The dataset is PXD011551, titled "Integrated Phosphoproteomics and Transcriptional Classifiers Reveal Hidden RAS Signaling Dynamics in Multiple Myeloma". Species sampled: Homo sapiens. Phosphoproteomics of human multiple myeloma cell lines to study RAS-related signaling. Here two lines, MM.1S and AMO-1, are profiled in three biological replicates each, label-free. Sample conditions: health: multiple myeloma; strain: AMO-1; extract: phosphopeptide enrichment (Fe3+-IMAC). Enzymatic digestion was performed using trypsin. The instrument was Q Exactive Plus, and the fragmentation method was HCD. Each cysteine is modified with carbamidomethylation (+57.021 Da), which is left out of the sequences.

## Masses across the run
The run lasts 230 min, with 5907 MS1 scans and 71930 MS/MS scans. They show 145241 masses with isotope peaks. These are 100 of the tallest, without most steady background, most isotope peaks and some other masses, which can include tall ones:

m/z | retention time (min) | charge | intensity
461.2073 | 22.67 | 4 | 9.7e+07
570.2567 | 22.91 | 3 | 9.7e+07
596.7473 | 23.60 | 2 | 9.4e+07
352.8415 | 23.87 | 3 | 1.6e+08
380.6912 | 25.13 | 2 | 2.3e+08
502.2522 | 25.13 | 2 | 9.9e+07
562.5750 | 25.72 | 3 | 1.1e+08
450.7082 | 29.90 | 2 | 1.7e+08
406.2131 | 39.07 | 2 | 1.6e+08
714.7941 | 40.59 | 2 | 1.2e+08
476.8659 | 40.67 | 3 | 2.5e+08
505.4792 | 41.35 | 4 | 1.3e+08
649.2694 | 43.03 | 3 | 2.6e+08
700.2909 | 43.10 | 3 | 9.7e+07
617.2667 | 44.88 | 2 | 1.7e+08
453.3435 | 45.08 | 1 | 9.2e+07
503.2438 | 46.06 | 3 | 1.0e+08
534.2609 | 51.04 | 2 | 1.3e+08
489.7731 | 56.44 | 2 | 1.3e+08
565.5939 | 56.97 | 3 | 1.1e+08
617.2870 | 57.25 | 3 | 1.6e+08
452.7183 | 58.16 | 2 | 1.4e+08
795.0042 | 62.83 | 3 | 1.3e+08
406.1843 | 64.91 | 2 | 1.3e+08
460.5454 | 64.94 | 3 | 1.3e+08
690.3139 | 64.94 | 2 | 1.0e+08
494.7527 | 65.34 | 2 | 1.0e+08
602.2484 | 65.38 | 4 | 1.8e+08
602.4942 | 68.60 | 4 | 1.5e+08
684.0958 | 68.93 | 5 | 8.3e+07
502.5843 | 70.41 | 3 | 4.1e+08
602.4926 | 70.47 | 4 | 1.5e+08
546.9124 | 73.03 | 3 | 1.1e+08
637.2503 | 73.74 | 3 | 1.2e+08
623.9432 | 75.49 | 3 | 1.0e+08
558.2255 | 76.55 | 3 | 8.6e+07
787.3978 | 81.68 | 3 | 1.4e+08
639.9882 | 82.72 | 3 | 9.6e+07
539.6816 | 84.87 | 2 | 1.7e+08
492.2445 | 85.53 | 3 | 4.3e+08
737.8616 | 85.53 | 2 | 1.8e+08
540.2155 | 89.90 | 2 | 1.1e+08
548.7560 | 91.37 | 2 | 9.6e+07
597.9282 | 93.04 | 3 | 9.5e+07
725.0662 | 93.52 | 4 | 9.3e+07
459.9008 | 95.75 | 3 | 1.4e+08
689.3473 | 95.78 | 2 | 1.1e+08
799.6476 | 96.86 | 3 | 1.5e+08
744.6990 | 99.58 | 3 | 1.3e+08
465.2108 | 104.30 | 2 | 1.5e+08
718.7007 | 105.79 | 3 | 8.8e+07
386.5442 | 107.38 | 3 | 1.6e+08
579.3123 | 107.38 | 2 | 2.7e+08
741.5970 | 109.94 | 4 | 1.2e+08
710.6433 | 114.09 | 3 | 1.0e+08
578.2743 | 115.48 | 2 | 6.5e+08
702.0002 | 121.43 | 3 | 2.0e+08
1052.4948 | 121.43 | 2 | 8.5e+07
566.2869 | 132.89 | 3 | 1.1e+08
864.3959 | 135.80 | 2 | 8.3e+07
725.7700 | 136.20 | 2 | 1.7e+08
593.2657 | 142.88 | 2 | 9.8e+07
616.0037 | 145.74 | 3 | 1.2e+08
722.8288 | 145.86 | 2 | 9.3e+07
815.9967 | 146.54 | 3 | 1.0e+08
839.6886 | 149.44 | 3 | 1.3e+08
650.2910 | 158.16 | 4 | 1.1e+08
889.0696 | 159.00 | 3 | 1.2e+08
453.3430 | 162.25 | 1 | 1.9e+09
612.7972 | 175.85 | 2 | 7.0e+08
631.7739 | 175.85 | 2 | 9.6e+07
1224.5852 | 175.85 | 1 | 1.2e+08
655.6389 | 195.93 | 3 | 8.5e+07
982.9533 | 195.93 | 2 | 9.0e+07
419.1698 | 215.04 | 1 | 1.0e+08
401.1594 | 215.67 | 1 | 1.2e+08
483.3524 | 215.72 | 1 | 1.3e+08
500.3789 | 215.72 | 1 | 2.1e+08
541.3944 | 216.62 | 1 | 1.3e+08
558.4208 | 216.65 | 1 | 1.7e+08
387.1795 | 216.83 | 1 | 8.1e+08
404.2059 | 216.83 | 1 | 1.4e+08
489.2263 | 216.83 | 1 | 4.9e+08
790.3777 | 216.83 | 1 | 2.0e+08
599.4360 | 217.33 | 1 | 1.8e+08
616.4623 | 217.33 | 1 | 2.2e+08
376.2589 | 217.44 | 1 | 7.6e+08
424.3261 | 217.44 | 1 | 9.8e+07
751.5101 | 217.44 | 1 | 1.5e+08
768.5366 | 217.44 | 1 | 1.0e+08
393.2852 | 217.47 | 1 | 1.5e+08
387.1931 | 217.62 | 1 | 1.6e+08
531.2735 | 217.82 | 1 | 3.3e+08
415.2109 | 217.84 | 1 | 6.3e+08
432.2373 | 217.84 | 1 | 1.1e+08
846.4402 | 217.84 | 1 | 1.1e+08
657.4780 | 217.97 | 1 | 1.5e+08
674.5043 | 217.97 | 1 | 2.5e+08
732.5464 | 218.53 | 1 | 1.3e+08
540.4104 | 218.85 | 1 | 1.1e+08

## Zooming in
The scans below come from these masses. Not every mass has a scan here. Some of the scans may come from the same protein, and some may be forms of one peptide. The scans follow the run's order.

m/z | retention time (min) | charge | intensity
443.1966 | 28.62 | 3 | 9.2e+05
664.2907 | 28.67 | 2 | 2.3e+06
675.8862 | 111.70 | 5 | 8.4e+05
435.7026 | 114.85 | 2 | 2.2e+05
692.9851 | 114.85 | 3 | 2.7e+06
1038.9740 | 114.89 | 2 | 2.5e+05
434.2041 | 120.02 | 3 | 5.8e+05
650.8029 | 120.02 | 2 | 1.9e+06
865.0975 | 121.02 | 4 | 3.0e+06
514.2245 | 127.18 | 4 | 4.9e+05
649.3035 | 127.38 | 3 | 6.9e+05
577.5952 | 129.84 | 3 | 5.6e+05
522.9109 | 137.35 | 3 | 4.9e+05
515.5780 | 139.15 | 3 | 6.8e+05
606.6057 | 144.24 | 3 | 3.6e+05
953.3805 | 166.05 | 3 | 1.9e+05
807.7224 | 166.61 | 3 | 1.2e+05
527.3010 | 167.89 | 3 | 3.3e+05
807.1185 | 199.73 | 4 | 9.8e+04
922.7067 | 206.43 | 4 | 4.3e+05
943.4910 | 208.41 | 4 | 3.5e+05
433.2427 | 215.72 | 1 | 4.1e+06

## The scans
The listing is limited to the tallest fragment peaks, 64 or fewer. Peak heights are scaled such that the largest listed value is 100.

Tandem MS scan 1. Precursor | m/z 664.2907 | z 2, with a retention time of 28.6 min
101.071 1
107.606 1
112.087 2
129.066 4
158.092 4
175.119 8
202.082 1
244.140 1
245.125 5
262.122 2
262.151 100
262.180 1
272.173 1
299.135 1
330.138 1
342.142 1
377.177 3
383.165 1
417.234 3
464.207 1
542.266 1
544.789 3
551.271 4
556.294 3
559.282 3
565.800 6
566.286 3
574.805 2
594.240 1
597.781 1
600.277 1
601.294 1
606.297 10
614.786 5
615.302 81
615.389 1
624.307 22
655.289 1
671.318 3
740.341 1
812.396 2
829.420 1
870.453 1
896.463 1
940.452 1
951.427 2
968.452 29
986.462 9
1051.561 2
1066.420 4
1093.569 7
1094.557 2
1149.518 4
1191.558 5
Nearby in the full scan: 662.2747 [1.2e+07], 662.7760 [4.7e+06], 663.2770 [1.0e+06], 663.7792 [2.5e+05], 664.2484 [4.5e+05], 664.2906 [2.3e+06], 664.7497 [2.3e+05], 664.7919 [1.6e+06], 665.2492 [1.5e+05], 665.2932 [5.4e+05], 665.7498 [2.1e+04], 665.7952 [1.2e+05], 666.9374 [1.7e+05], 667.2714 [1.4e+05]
Rank 1: GASGGAGGRS[Phospho]LDSR
P(correct): 99%
Protein: TSC22 domain family protein 4 (TSC22D4, Q9Y3Q8)
Fragment matches:
mz,ion
262.151,y2
615.302,parent-H3PO4^2
968.452,b12-H3PO4
175.119,y1
245.125,y2-NH3
1066.420,b12
551.271,y12-H3PO4^2
129.066,b2
158.092,y1-NH3
559.282,y5-H3PO4
377.177,y3
671.318,b9
112.087,R-NH3 immonium
101.071,a2
740.341,b10-H3PO4
383.165,b6-H2O
655.289,parent-H2O^2
202.082,internal SGG
244.140,y2-H2O
464.207,y8^2
330.138,b5
829.420,y8-H3PO4

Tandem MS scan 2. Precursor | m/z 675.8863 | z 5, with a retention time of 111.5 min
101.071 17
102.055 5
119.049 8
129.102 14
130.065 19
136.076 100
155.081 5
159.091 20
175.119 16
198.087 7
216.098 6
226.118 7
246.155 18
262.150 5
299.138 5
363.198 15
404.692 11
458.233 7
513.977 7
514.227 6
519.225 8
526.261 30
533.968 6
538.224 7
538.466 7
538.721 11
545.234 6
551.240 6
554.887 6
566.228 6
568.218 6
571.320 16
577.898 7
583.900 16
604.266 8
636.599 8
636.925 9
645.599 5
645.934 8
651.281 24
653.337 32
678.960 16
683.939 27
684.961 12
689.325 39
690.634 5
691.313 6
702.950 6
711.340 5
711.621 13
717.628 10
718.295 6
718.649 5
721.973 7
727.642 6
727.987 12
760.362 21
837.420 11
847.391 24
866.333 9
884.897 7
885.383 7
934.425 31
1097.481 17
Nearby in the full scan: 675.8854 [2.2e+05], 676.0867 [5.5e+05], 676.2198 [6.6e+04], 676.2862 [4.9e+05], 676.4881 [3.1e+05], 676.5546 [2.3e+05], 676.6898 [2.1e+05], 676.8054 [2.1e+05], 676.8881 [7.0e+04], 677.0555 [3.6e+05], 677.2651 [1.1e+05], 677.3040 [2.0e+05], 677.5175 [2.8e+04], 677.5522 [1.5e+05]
Rank 1: RS[Phospho]RSHSDNDRPNCSWNTQYSSAYYTSR
P(correct): 35%
Not ruled out: RSRS[Phospho]HSDNDRPNCSWNTQYSSAYYTSR [35%]; RSRSHS[Phospho]DNDRPNCSWNTQYSSAYYTSR [25%]
Localization is not certain.
Protein: Isoform 3 of Serine/arginine-rich splicing factor 10 (SRSF10, O75494-3)
Fragment matches for the leading candidate:
mz,ion
136.076,Y immonium
689.325,y5
934.425,y8
526.261,y4
683.939,b16^3
847.391,y7
760.362,y6
159.091,W immonium
101.071,Q immonium
1097.481,y9
175.119,y1
583.900,b14^3
363.198,y3
404.692,b7-H3PO4^2
717.628,b17^3
866.333,b14-H2O^2
645.934,b15^3
604.266,y10-H2O^2
519.225,b9-H3PO4^2
198.087,internal NT-H2O
568.218,b9^2
216.098,internal NT
554.887,b13^3
262.150,y2

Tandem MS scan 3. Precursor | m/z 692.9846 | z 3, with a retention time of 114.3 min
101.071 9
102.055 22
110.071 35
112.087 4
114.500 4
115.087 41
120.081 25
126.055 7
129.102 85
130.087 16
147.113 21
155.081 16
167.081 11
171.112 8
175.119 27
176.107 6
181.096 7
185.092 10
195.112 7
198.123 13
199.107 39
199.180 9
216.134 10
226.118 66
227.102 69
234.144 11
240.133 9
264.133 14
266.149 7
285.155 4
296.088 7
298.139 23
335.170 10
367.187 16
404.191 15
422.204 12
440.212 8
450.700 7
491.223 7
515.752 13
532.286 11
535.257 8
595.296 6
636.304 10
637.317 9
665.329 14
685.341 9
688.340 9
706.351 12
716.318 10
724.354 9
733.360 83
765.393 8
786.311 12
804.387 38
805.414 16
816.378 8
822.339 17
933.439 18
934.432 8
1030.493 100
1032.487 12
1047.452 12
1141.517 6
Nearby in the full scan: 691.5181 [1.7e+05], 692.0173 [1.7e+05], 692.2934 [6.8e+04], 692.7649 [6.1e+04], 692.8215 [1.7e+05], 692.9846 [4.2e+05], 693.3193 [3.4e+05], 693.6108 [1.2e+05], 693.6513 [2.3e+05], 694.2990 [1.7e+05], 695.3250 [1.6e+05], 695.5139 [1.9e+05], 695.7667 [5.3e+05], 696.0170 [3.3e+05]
Rank 1: KSS[Phospho]PPASSPQPEAPTSSWR
P(correct): 80%
Not ruled out: KSSPPASS[Phospho]PQPEAPTSSWR [10%]; KSSPPAS[Phospho]SPQPEAPTSSWR [5%]
Localization is not certain.
Protein: Isoform GRK6B of G protein-coupled receptor kinase 6 (GRK6, P43250-2)
Fragment matches for the leading candidate:
mz,ion
1030.493,y9
733.360,y6
199.107,b2-NH3
804.387,y7
175.119,y1
298.139,internal PEA
102.055,E immonium
933.439,y8
822.339,b8
367.187,y6^2
198.123,b2-H2O
515.752,y9^2
1047.452,b10
636.304,y5
216.134,b2
240.133,b5-H3PO4^2
101.071,Q immonium
724.354,b8-H3PO4
535.257,y4
440.212,internal PPASS
266.149,internal PPA
1141.517,y10-NH3
285.155,b3-H3PO4
112.087,R-NH3 immonium

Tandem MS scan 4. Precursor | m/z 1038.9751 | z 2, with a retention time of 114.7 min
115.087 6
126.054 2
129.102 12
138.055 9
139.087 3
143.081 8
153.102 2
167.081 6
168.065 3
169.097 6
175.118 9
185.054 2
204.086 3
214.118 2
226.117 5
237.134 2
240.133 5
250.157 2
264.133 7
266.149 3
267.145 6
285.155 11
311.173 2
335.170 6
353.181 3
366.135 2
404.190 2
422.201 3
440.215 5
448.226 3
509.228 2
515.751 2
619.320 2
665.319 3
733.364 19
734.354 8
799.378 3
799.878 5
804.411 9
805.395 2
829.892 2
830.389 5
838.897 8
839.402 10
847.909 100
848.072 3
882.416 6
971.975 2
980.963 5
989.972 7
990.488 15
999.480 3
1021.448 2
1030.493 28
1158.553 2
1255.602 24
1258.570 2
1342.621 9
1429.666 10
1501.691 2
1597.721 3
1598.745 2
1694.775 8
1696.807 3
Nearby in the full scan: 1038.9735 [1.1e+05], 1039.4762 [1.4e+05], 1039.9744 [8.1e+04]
Rank 1: KSS[Phospho]PPASSPQPEAPTSSWR
P(correct): 98%
Protein: Isoform GRK6B of G protein-coupled receptor kinase 6 (GRK6, P43250-2)
Fragment matches:
mz,ion
847.909,y16^2
1030.493,y9
1255.602,y11
733.364,y6
285.155,b3-H3PO4
1429.666,y13
839.402,y16-NH3^2
175.118,y1
1342.621,y12
838.897,y16-H2O^2
989.972,parent-H3PO4^2
169.097,internal PA
882.416,y17-H3PO4^2
799.878,y15^2 isotope
440.215,internal PPASS
226.117,internal PQ
266.149,internal PPA
799.378,y15^2
353.181,internal PPAS
448.226,y3
515.751,y9^2
1158.553,y10

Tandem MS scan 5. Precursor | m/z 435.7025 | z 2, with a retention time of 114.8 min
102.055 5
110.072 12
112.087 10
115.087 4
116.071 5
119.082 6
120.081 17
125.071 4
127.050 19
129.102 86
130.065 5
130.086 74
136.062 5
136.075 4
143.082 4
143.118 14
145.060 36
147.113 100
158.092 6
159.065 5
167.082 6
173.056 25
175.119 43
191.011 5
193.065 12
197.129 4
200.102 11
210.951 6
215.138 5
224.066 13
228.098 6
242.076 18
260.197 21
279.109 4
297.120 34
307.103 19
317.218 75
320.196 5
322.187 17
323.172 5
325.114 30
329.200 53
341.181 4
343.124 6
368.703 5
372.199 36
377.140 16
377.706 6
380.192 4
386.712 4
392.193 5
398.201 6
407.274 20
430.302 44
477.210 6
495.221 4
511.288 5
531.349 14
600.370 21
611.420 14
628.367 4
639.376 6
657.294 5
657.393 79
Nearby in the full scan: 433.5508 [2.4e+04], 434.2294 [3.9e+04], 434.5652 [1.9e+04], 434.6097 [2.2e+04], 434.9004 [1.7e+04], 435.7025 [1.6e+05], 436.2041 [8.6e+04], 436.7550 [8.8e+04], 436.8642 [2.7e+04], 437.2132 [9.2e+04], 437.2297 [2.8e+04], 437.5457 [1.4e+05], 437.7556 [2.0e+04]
Rank 1: no confident match

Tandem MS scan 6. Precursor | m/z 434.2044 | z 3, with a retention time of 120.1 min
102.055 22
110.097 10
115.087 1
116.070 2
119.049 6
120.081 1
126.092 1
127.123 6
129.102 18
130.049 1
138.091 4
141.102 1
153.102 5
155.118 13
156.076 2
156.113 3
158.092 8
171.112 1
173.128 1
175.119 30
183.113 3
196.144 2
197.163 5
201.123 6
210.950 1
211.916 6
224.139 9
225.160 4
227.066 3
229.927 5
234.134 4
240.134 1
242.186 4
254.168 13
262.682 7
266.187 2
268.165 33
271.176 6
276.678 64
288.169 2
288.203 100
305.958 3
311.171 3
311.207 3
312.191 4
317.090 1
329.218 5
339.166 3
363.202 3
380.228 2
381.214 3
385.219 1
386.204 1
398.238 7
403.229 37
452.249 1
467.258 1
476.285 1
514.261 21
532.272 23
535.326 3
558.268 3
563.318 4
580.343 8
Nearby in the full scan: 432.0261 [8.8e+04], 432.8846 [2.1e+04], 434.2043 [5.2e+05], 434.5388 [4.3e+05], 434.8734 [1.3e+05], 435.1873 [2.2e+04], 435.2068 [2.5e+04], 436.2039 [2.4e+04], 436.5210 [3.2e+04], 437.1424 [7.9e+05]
Rank 1: KLSCS[Phospho]LEDLR
P(correct): 95%
Protein: Liprin-beta-2 (PPFIBP2, Q8ND30)
Fragment matches:
mz,ion
288.203,y2
403.229,y3
175.119,y1
532.272,y4
102.055,E immonium
514.261,y4-H2O
158.092,y1-NH3
201.123,internal LS
271.176,y2-NH3
329.218,b3
225.160,b2-NH3
312.191,b3-NH3
242.186,b2
183.113,internal LS-H2O
558.268,b5-H3PO4
311.207,b3-H2O
386.204,y3-NH3
385.219,y3-H2O
173.128,internal LS-CO

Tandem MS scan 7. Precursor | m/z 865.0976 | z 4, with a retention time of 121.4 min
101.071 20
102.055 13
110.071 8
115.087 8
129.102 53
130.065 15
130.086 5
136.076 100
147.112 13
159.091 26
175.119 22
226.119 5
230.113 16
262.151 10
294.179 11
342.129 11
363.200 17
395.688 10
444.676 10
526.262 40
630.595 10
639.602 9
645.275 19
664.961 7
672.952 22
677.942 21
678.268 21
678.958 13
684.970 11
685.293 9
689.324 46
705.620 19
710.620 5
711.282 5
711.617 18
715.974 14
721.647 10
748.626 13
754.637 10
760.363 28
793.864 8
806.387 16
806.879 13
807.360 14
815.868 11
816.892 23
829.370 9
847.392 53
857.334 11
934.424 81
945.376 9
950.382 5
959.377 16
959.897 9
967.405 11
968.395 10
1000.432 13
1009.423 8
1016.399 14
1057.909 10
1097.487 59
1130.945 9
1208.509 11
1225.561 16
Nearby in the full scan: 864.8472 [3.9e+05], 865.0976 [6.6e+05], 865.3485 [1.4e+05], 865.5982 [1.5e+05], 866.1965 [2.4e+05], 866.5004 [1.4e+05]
Rank 1: RS[Phospho]RS[Phospho]HSDNDRPNCSWNTQYSSAYYTSR picked at isotope +2
P(correct): 35%
Not ruled out: RSRS[Phospho]HS[Phospho]DNDRPNCSWNTQYSSAYYTSR picked at isotope +2 [25%]; RS[Phospho]RSHS[Phospho]DNDRPNCSWNTQYSSAYYTSR picked at isotope +2 [25%]
Localization is not certain.
Protein: Isoform 3 of Serine/arginine-rich splicing factor 10 (SRSF10, O75494-3)
Fragment matches for the leading candidate:
mz,ion
136.076,Y immonium
934.424,y8
1097.487,y9
847.392,y7
689.324,y5
526.262,y4
760.363,y6
159.091,W immonium
175.119,y1
101.071,Q immonium
363.200,y3
230.113,internal TQ
1225.561,y10
959.377,b15-H3PO4^2
1016.399,b16-H3PO4^2
1208.509,y10-NH3
444.676,b7-H3PO4^2
262.151,y2
1130.945,b18-H3PO4^2
110.071,H immonium

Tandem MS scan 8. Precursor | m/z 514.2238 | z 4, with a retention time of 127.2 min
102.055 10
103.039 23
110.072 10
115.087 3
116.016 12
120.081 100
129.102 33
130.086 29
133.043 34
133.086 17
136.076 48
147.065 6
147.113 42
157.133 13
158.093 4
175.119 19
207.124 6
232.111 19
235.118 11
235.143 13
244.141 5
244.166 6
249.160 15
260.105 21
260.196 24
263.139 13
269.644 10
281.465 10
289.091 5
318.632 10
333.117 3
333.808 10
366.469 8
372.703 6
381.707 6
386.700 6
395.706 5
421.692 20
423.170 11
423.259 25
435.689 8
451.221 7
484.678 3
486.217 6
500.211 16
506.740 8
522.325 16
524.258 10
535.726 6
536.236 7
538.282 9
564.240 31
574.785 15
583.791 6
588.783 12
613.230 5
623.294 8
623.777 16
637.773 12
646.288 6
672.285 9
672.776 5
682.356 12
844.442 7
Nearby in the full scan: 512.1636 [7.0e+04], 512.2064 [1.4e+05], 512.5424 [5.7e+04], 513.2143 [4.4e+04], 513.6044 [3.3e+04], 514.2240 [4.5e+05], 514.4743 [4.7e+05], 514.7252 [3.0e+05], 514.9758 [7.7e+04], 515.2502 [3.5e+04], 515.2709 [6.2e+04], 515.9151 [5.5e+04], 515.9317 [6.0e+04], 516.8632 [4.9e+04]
Rank 1: SRS[Phospho]RS[Phospho]PHEAGFCVYLK
P(correct): 80%
Not ruled out: S[Phospho]RSRS[Phospho]PHEAGFCVYLK [15%]
Localization is not certain.
Protein: RNA-binding protein 12 (RBM12, Q9NTZ6)
Fragment matches for the leading candidate:
mz,ion
120.081,F immonium
136.076,Y immonium
147.113,y1
133.043,C(cam) immonium
129.102,y1-H2O
564.240,b10-H3PO4^2
130.086,y1-NH3
423.259,y3
260.196,y2
260.105,internal CV
232.111,internal CV-CO
522.325,y4
500.211,b8-H3PO4^2
263.139,internal VY
235.143,internal VY-CO
637.773,b11-H3PO4^2
682.356,y5
235.118,internal PH
423.170,internal CVY
318.632,b5-H3PO4^2
102.055,E immonium
110.072,H immonium
435.689,b7-H3PO4^2
366.469,b8^3
535.726,b9-H3PO4^2
207.124,internal PH-CO
613.230,b10^2
244.141,b2
484.678,b7^2

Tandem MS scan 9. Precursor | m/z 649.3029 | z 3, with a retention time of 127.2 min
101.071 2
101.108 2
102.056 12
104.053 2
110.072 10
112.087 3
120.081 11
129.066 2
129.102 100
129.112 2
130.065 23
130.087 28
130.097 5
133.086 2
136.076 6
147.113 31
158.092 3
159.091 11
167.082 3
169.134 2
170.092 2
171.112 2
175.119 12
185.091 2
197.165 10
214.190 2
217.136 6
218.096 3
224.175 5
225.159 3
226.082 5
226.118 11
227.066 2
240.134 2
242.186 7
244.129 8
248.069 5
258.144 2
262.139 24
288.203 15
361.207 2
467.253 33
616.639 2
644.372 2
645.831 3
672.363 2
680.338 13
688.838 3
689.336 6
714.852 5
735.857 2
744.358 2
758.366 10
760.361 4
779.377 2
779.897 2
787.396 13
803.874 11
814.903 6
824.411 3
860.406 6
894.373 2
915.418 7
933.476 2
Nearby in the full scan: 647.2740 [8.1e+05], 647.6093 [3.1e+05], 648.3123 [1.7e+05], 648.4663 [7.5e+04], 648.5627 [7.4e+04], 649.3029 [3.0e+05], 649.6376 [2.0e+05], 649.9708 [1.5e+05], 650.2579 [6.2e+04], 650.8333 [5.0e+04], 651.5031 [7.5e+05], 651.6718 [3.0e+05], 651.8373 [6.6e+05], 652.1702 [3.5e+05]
Rank 1: KLSCS[Phospho]LEDLRSESVDK
P(correct): 85%
Not ruled out: KLS[Phospho]CSLEDLRSESVDK [10%]
Localization is not certain.
Protein: Liprin-beta-2 (PPFIBP2, Q8ND30)
Fragment matches for the leading candidate:
mz,ion
129.102,y1-H2O
467.253,y8^2
147.113,y1
130.087,y1-NH3
262.139,y2
680.338,y12-H3PO4^2
102.056,E immonium
803.874,y14-H3PO4^2
244.129,y2-H2O
915.418,b8-H3PO4
242.186,b2
860.406,y15-H3PO4^2
224.175,b2-H2O
760.361,y13-H3PO4^2
112.087,R-NH3 immonium
645.831,y11^2
225.159,b2-NH3
101.108,a1
616.639,parent-H3PO4^3
214.190,a2
744.358,b13-H3PO4^2
129.112,R immonium
361.207,y3

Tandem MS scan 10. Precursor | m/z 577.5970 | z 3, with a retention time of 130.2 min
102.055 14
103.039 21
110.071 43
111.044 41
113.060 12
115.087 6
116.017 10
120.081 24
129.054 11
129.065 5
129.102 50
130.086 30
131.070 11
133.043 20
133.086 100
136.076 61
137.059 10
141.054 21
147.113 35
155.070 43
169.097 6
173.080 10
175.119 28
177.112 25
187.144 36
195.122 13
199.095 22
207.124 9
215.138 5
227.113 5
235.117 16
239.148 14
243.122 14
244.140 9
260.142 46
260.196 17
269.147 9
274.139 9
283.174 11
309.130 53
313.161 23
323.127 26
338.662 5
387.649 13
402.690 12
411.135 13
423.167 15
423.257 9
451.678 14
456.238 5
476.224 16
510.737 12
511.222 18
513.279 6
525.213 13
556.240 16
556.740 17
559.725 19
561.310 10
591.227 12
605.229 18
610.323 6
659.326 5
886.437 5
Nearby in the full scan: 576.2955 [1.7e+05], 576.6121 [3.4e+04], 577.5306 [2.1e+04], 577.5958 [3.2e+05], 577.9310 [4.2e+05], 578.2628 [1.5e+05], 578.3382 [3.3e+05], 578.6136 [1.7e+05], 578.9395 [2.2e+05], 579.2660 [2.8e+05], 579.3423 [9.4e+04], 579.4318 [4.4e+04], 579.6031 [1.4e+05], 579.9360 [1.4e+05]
Rank 1: SRS[Phospho]PHEAGFCVYLK
P(correct): 98%
Protein: RNA-binding protein 12 (RBM12, Q9NTZ6)
Fragment matches:
mz,ion
136.076,Y immonium
129.102,y1-H2O
110.071,H immonium
147.113,y1
130.086,y1-NH3
323.127,b5^2
120.081,F immonium
313.161,b3-H3PO4
133.043,C(cam) immonium
605.229,b10^2
260.196,y2
556.740,b10-H3PO4^2 isotope
556.240,b10-H3PO4^2
476.224,b9-H3PO4^2
423.167,b7^2
451.678,b8^2
102.055,E immonium
525.213,b9^2
411.135,b3
387.649,b6^2
402.690,b8-H3PO4^2
423.257,y3
274.139,b5-H3PO4^2
244.140,b2
886.437,y7
227.113,b2-NH3
338.662,b6-H3PO4^2

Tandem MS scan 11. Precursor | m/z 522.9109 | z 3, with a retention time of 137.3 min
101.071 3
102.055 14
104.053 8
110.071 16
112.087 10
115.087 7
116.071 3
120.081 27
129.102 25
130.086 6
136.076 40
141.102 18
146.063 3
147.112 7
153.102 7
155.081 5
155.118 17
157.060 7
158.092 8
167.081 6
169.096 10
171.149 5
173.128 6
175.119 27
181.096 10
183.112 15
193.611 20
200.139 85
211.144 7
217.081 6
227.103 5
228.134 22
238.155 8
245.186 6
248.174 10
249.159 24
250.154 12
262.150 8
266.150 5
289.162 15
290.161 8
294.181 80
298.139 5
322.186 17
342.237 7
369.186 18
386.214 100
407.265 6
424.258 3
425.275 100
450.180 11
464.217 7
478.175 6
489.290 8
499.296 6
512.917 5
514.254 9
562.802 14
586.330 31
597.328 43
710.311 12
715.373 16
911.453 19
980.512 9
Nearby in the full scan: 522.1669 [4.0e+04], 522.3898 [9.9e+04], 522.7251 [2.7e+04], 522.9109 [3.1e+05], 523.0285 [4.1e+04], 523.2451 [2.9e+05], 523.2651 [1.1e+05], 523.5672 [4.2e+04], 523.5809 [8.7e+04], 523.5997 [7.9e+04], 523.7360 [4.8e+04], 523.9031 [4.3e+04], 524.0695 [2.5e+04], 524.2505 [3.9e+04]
Rank 1: NISSS[Phospho]PSVESLPGGR
P(correct): 55%
Not ruled out: NISSSPS[Phospho]VESLPGGR [30%]; NISS[Phospho]SPSVESLPGGR [10%]
Localization is not certain.
Protein: TBC1 domain family member 5 (TBC1D5, Q92609)
Fragment matches for the leading candidate:
mz,ion
386.214,y4
200.139,a2
586.330,y6
175.119,y1
228.134,b2
193.611,y4^2
369.186,y4-NH3
715.373,y7
289.162,y3
102.055,E immonium
250.154,y5^2
112.087,R-NH3 immonium
980.512,y10-H2O
158.092,y1-NH3
499.296,y5
298.139,b3-NH3

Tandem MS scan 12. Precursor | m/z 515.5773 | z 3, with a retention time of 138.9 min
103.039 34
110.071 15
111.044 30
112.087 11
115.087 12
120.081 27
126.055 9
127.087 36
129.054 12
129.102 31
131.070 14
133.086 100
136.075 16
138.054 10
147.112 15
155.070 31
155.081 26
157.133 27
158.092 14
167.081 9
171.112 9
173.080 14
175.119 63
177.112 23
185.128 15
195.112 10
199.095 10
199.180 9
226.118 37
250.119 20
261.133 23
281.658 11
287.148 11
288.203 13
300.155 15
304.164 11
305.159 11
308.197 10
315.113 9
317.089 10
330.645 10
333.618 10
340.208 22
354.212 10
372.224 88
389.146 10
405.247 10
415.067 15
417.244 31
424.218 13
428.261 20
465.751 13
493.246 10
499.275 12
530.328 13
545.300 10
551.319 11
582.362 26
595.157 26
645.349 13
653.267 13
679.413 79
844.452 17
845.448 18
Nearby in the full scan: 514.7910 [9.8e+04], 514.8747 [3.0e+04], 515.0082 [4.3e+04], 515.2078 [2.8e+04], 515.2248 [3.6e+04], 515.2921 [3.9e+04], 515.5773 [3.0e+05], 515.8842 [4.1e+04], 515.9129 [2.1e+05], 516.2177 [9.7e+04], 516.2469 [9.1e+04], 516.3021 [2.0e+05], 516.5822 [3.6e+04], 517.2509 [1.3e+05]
Rank 1: CSS[Phospho]PTVGPPPLPQK
P(correct): 60%
Not ruled out: CS[Phospho]SPTVGPPPLPQK [30%]
Localization is not certain.
Protein: Liprin-beta-2 (PPFIBP2, Q8ND30)
Fragment matches for the leading candidate:
mz,ion
372.224,y3
679.413,y6
129.102,y1-H2O
417.244,y8^2
582.362,y5
595.157,b5-H2O
340.208,y6^2
415.067,b3
147.112,y1
405.247,internal PPPL
308.197,internal PPL
317.089,b3-H3PO4
354.212,y3-H2O

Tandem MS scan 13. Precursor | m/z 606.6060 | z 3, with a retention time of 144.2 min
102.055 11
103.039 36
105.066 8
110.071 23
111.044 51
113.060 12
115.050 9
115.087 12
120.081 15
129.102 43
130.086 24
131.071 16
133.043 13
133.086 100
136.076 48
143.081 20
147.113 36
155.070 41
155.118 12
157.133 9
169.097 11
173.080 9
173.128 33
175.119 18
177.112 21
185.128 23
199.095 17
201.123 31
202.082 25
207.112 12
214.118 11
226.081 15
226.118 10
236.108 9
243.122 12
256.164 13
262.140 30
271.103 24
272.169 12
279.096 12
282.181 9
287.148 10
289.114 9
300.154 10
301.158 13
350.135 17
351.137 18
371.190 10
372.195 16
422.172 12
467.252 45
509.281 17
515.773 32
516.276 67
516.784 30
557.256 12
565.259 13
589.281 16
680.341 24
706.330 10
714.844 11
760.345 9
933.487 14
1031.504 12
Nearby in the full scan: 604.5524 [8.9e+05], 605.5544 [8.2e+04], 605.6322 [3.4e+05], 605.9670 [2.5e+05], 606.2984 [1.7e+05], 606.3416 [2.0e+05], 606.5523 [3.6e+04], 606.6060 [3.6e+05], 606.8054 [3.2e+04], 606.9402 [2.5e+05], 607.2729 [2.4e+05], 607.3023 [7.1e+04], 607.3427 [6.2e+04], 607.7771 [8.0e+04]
Relative to scan 9, this peptide measures about 128.09 Da lighter. Recurring here: scan 9's y1, y2 and y8^2.
Rank 1: LSCS[Phospho]LEDLRSESVDK
P(correct): 90%
Protein: Liprin-beta-2 (PPFIBP2, Q8ND30)
Fragment matches:
mz,ion
467.252,y8^2
129.102,y1-H2O
147.113,y1
173.128,a2
201.123,b2
262.140,y2
680.341,y12-H3PO4^2
130.086,y1-NH3
589.281,y10^2
933.487,y8
133.043,C(cam) immonium
1031.504,y9-NH3
102.055,E immonium
760.345,y13-H3PO4^2

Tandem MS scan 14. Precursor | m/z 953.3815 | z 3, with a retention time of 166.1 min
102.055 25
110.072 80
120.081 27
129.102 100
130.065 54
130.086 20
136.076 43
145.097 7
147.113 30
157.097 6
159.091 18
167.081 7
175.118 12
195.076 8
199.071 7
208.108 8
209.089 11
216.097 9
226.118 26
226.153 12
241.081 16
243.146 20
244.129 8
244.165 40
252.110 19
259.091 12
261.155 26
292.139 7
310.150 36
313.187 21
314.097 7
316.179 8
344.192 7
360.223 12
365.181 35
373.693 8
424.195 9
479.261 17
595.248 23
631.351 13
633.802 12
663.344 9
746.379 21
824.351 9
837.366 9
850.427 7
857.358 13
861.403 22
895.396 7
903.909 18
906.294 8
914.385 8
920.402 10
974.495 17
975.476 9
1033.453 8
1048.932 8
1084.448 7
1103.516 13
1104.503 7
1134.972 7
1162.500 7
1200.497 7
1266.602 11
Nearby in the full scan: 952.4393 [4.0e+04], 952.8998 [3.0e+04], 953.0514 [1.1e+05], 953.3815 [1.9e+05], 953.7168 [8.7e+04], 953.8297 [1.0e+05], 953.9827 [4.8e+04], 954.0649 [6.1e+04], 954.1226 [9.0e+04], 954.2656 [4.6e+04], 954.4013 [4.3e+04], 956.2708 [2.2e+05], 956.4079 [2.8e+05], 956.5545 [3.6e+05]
Rank 1: KNTFTDWSDNDSDY[Phospho]EIDDQDLNK
P(correct): 35%
Not ruled out: KNTFT[Phospho]DWSDNDSDYEIDDQDLNK [10%]; KNTFTDWS[Phospho]DNDSDYEIDDQDLNK [5%]; KNTFTDWSDNDS[Phospho]DYEIDDQDLNK [5%]
Localization is not certain.
Protein: La-related protein 1B (LARP1B, Q659C4), if the peptide is right
Fragment matches for the leading candidate:
mz,ion
129.102,y1-H2O
136.076,Y immonium
147.113,y1
120.081,F immonium
226.118,b2-NH3
261.155,y2
102.055,E immonium
243.146,b2
130.086,y1-NH3
159.091,W immonium
424.195,y7^2
244.129,y2-NH3
344.192,b3

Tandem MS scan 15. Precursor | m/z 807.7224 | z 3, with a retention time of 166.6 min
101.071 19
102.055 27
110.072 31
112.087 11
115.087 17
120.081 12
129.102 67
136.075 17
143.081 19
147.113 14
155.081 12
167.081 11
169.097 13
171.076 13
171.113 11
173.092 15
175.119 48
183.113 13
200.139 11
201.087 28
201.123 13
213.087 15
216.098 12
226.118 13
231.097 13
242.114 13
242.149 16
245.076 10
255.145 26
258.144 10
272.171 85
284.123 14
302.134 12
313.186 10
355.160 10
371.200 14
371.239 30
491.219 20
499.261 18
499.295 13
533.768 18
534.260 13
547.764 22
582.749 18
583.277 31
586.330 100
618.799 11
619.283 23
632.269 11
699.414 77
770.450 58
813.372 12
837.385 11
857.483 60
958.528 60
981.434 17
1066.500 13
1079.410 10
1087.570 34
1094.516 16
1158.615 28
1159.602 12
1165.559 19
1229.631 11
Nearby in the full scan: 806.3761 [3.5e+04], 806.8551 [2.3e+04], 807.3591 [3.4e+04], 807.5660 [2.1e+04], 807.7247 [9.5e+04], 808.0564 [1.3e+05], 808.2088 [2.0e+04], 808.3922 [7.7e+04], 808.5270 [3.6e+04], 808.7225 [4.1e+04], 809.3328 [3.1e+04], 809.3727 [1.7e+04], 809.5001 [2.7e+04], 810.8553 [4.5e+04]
Rank 1: VDRQPS[Phospho]GDSGLAAETSAISQVPR
P(correct): 85%
Not ruled out: VDRQPSGDS[Phospho]GLAAETSAISQVPR [10%]
Localization is not certain.
Protein: Isoform 2 of B-cell CLL/lymphoma 7 protein family member A (BCL7A, Q4VC05-2)
Fragment matches for the leading candidate:
mz,ion
586.330,y5
272.171,y2
699.414,y6
857.483,y8
958.528,y9
770.450,y7
175.119,y1
1087.570,y10
583.277,b12-H3PO4^2
371.239,y3
201.087,internal AE
1158.615,y11
102.055,E immonium
255.145,y2-NH3
547.764,b11-H3PO4^2
491.219,b10-H3PO4^2
1165.559,b12-H3PO4
101.071,Q immonium
143.081,internal AA
499.261,b4
115.087,internal AA-CO
981.434,b10-H3PO4
242.149,internal GLA
1094.516,b11-H3PO4
213.087,internal ET-H2O
173.092,internal AE-CO
371.200,b3
284.123,internal AET-H2O
499.295,y4
226.118,internal QP
231.097,internal ET
183.113,internal IS-H2O
201.123,internal IS
302.134,internal AET
216.098,internal SQ
1229.631,y12
171.113,internal GL
632.269,b12^2
112.087,R-NH3 immonium
618.799,b13-H3PO4^2
837.385,b8-H3PO4
1079.410,b10
313.186,internal GLAA
258.144,internal SGL

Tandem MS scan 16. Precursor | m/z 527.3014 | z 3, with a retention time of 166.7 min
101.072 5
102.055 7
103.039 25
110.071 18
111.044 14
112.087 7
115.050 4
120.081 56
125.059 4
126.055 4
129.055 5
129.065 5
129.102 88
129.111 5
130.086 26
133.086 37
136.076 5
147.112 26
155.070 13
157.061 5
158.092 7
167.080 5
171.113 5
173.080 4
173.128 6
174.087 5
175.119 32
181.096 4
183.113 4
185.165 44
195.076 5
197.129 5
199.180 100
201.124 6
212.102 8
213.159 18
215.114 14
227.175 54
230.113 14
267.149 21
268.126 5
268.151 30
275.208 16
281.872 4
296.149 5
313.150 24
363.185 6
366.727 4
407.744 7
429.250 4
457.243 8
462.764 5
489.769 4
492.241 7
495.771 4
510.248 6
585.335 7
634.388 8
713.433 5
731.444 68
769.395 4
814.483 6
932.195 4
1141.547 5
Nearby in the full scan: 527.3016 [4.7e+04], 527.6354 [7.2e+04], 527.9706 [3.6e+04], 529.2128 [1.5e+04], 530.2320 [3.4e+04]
Rank 1: ILIVTQT[Phospho]PPYVKK
P(correct): 98%
Protein: La-related protein 1B (LARP1B, Q659C4)
Fragment matches:
mz,ion
199.180,a2
129.102,y1-H2O
731.444,y6
227.175,b2
130.086,y1-NH3
147.112,y1
275.208,y2
634.388,y5
457.243,internal PPYV
585.335,internal PPYVK
407.744,y7-H3PO4^2
814.483,y7-H3PO4
101.072,Q immonium
136.076,Y immonium

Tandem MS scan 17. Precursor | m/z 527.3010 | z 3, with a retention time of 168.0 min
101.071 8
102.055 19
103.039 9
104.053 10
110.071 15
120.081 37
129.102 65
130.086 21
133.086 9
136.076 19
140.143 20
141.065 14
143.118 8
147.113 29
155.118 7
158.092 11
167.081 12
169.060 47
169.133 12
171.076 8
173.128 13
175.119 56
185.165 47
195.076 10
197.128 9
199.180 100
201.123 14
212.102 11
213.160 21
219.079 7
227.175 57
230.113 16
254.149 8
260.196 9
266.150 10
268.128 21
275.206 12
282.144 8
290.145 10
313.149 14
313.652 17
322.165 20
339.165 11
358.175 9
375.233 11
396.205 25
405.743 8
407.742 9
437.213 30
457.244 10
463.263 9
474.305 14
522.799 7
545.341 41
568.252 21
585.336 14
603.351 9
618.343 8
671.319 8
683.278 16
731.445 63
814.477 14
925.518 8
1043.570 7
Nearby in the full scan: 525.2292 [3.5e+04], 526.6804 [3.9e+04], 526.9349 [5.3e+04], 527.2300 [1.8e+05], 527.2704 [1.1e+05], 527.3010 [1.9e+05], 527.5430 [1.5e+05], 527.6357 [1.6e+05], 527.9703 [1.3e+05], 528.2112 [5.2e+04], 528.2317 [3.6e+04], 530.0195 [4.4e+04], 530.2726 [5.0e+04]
The same precursor as scan 16. Recurring here: scan 16's b2, y1, y2 and y6.
Rank 1: ILIVTQT[Phospho]PPYVKK
P(correct): 98%
Protein: La-related protein 1B (LARP1B, Q659C4)
Fragment matches:
mz,ion
199.180,a2
129.102,y1-H2O
731.445,y6
227.175,b2
147.113,y1
130.086,y1-NH3
136.076,Y immonium
814.477,y7-H3PO4
585.336,internal PPYVK
275.206,y2
457.244,internal PPYV
407.742,y7-H3PO4^2
358.175,internal PPY
101.071,Q immonium

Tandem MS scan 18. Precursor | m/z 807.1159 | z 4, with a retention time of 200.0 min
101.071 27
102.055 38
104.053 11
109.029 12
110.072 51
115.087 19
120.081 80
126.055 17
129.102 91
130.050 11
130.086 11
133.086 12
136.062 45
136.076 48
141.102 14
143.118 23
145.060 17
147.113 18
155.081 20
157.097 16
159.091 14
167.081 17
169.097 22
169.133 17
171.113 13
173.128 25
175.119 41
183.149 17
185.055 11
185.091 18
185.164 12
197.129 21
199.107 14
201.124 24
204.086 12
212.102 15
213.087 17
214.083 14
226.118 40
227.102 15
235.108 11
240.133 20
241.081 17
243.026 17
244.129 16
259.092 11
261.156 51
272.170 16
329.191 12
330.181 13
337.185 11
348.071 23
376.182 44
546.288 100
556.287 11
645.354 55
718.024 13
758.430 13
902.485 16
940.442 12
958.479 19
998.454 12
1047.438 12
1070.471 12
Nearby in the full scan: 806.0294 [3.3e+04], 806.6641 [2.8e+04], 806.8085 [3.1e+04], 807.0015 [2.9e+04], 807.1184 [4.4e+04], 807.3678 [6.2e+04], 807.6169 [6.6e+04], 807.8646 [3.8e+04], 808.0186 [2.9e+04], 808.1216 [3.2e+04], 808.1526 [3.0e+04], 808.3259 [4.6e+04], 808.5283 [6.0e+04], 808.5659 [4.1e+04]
Rank 1: FSLAHSMLAIS[Phospho]GHLDSDDDSGSGSLVGIDNK
P(correct): 35%
Not ruled out: FSLAHSMLAISGHLDS[Phospho]DDDSGSGSLVGIDNK [20%]; FSLAHSMLAISGHLDSDDDS[Phospho]GSGSLVGIDNK [15%]; FSLAHSMLAISGHLDSDDDSGS[Phospho]GSLVGIDNK [10%]
Localization is not certain.
Protein: TSC22 domain family protein 4 (TSC22D4, Q9Y3Q8)
Fragment matches for the leading candidate:
mz,ion
546.288,y5
129.102,y1-H2O
120.081,F immonium
645.354,y6
110.072,H immonium
261.156,y2
376.182,y3
958.479,b9
147.113,y1
244.129,y2-NH3
902.485,y9
330.181,b3-H2O
940.442,b18-H3PO4^2
104.053,M immonium
556.287,b5
235.108,b2
130.086,y1-NH3

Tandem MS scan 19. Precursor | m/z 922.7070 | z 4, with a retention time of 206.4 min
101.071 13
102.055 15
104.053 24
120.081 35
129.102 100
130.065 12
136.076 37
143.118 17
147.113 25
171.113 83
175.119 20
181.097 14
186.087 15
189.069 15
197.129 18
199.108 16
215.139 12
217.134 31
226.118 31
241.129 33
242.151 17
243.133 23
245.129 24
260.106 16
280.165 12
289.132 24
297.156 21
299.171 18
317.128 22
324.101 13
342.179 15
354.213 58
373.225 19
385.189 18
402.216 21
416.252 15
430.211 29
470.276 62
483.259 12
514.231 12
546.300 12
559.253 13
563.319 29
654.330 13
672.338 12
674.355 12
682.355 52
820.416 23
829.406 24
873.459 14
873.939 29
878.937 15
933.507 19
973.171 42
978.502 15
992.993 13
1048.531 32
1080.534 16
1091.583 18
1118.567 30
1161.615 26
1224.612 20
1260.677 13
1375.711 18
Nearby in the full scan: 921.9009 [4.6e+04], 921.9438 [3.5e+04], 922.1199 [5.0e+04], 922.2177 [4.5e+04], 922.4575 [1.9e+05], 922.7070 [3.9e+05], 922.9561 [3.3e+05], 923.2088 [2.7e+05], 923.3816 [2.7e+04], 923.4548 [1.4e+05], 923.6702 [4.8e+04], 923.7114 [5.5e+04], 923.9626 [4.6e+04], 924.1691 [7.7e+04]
Rank 1: LGAGMLEPPFKPDPQAIYCKDVLDIEQFS[Phospho]TVK picked at isotope +1
P(correct): 70%
Not ruled out: LGAGMLEPPFKPDPQAIYCKDVLDIEQFST[Phospho]VK picked at isotope +1 [30%]
Localization is not certain.
Protein: Isoform GRK6B of G protein-coupled receptor kinase 6 (GRK6, P43250-2) (or a close relative)
Fragment matches for the leading candidate:
mz,ion
129.102,y1-H2O
171.113,b2
470.276,internal PPFK
682.355,internal PPFKPD
136.076,Y immonium
120.081,F immonium
1048.531,y9-H3PO4
1118.567,y19-H3PO4^2
563.319,y5-H3PO4
430.211,b5
1161.615,y10-H3PO4
147.113,y1
104.053,M immonium
820.416,y7-H3PO4
317.128,internal GAGM
297.156,internal PQA
402.216,a5
1224.612,y21-H3PO4^2
933.507,y8-H3PO4
373.225,internal PFK
299.171,b4
1375.711,y12-H3PO4
242.151,b3
143.118,a2
260.106,internal AGM
342.179,internal PPF
416.252,y4-H3PO4
102.055,E immonium
186.087,internal GAG
101.071,Q immonium
1260.677,y11-H3PO4
654.330,b7-H2O
672.338,b7
514.231,y4

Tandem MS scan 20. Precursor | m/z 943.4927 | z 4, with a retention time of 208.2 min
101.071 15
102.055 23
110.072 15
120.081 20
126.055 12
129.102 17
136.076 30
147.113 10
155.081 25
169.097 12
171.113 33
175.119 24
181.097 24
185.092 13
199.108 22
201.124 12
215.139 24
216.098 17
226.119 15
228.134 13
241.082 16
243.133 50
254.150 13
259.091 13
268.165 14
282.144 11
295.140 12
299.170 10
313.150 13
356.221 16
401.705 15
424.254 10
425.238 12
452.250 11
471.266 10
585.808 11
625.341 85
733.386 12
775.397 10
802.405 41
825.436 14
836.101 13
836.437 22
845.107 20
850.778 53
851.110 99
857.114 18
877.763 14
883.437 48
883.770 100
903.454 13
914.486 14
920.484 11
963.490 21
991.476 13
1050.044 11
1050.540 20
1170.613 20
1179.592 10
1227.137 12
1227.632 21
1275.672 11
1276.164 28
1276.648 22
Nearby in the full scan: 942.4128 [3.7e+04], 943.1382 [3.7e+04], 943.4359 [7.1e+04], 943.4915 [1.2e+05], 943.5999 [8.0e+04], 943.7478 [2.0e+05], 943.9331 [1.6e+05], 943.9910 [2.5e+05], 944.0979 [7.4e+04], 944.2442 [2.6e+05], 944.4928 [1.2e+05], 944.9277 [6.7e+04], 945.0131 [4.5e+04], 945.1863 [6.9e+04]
Rank 1: LELASLGLGAPTPPSGLSQGPTSWLRPPPTS[Phospho]PGPQAR
P(correct): 50%
Not ruled out: LELASLGLGAPTPPSGLSQGPTS[Phospho]WLRPPPTSPGPQAR [15%]; LELASLGLGAPTPPSGLSQGPT[Phospho]SWLRPPPTSPGPQAR [10%]; LELASLGLGAPTPPSGLSQGPTSWLRPPPT[Phospho]SPGPQAR [5%]
Localization is not certain.
Protein: TSC22 domain family protein 4 (TSC22D4, Q9Y3Q8), if the peptide is right
Fragment matches for the leading candidate:
mz,ion
883.770,y25^3 isotope
625.341,y6
243.133,b2
883.437,y25^3
1276.164,y25-H3PO4^2 isotope
175.119,y1
215.139,a2
102.055,E immonium
1227.632,y24-H3PO4^2 isotope
1050.540,y20-H3PO4^2 isotope
356.221,b3
226.119,internal GAP
101.071,Q immonium
228.134,internal GLG
991.476,y18^2
1227.137,y24-H3PO4^2
1050.044,y20-H3PO4^2
1275.672,y25-H3PO4^2
452.250,internal PPSGL
282.144,internal PPS
299.170,internal GLGA
471.266,y4

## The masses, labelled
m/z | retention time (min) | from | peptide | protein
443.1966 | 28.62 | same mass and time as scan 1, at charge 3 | GASGGAGGRS[Phospho]LDSR | TSC22D4
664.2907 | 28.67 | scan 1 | GASGGAGGRS[Phospho]LDSR | TSC22D4
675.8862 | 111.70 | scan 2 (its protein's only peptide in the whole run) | RS[Phospho]RSHSDNDRPNCSWNTQYSSAYYTSR (site uncertain) | SRSF10 (rests on one peptide)
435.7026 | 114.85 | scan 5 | unassigned | -
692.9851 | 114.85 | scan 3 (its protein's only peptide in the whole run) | KSS[Phospho]PPASSPQPEAPTSSWR (site uncertain) | GRK6 (rests on one peptide)
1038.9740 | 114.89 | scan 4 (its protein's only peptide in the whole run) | KSS[Phospho]PPASSPQPEAPTSSWR | GRK6 (rests on one peptide)
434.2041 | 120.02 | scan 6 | KLSCS[Phospho]LEDLR | PPFIBP2
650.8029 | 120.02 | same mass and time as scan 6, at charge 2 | KLSCS[Phospho]LEDLR | PPFIBP2
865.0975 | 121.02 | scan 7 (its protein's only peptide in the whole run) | RS[Phospho]RS[Phospho]HSDNDRPNCSWNTQYSSAYYTSR picked at isotope +2 (site uncertain) | SRSF10 (rests on one peptide)
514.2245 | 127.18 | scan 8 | SRS[Phospho]RS[Phospho]PHEAGFCVYLK (site uncertain) | RBM12
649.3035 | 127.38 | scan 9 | KLSCS[Phospho]LEDLRSESVDK (site uncertain) | PPFIBP2
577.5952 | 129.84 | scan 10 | SRS[Phospho]PHEAGFCVYLK | RBM12
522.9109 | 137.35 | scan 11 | NISSS[Phospho]PSVESLPGGR (site uncertain) | TBC1D5
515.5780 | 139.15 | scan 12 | CSS[Phospho]PTVGPPPLPQK (site uncertain) | PPFIBP2
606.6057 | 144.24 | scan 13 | LSCS[Phospho]LEDLRSESVDK | PPFIBP2
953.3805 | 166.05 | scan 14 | KNTFTDWSDNDSDY[Phospho]EIDDQDLNK (only a guess) | LARP1B, if the peptide is right
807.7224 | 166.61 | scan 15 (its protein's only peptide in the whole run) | VDRQPS[Phospho]GDSGLAAETSAISQVPR (site uncertain) | BCL7A (rests on one peptide)
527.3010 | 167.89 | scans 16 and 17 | ILIVTQT[Phospho]PPYVKK | LARP1B
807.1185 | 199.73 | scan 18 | FSLAHSMLAIS[Phospho]GHLDSDDDSGSGSLVGIDNK (site uncertain) | TSC22D4
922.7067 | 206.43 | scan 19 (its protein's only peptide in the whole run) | LGAGMLEPPFKPDPQAIYCKDVLDIEQFS[Phospho]TVK picked at isotope +1 (site uncertain) | GRK6 (or a close relative) (rests on one peptide)
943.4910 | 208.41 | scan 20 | LELASLGLGAPTPPSGLSQGPTSWLRPPPTS[Phospho]PGPQAR (only a guess) | TSC22D4, if the peptide is right
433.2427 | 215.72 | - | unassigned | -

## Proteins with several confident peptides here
- Scans 1 and 18: 2 peptides of TSC22 domain family protein 4 (TSC22D4, Q9Y3Q8). These scans cover residues 114-127 and 291-321 of its 395 residues. Scan 20 may belong here too.
- Scans 3, 4 and 19: 2 peptides of Isoform GRK6B of G protein-coupled receptor kinase 6 (GRK6, P43250-2). These scans cover residues 456-487 and 571-589 of its 589 residues. 1 of the peptides could also come from a close relative.
- Scans 6, 9, 12 and 13: 4 peptides of Liprin-beta-2 (PPFIBP2, Q8ND30). These scans cover residues 361-374 and 383-398 of its 876 residues.
- Scans 8 and 10: 2 peptides of RNA-binding protein 12 (RBM12, Q9NTZ6). These scans cover residues 420-435 of its 932 residues.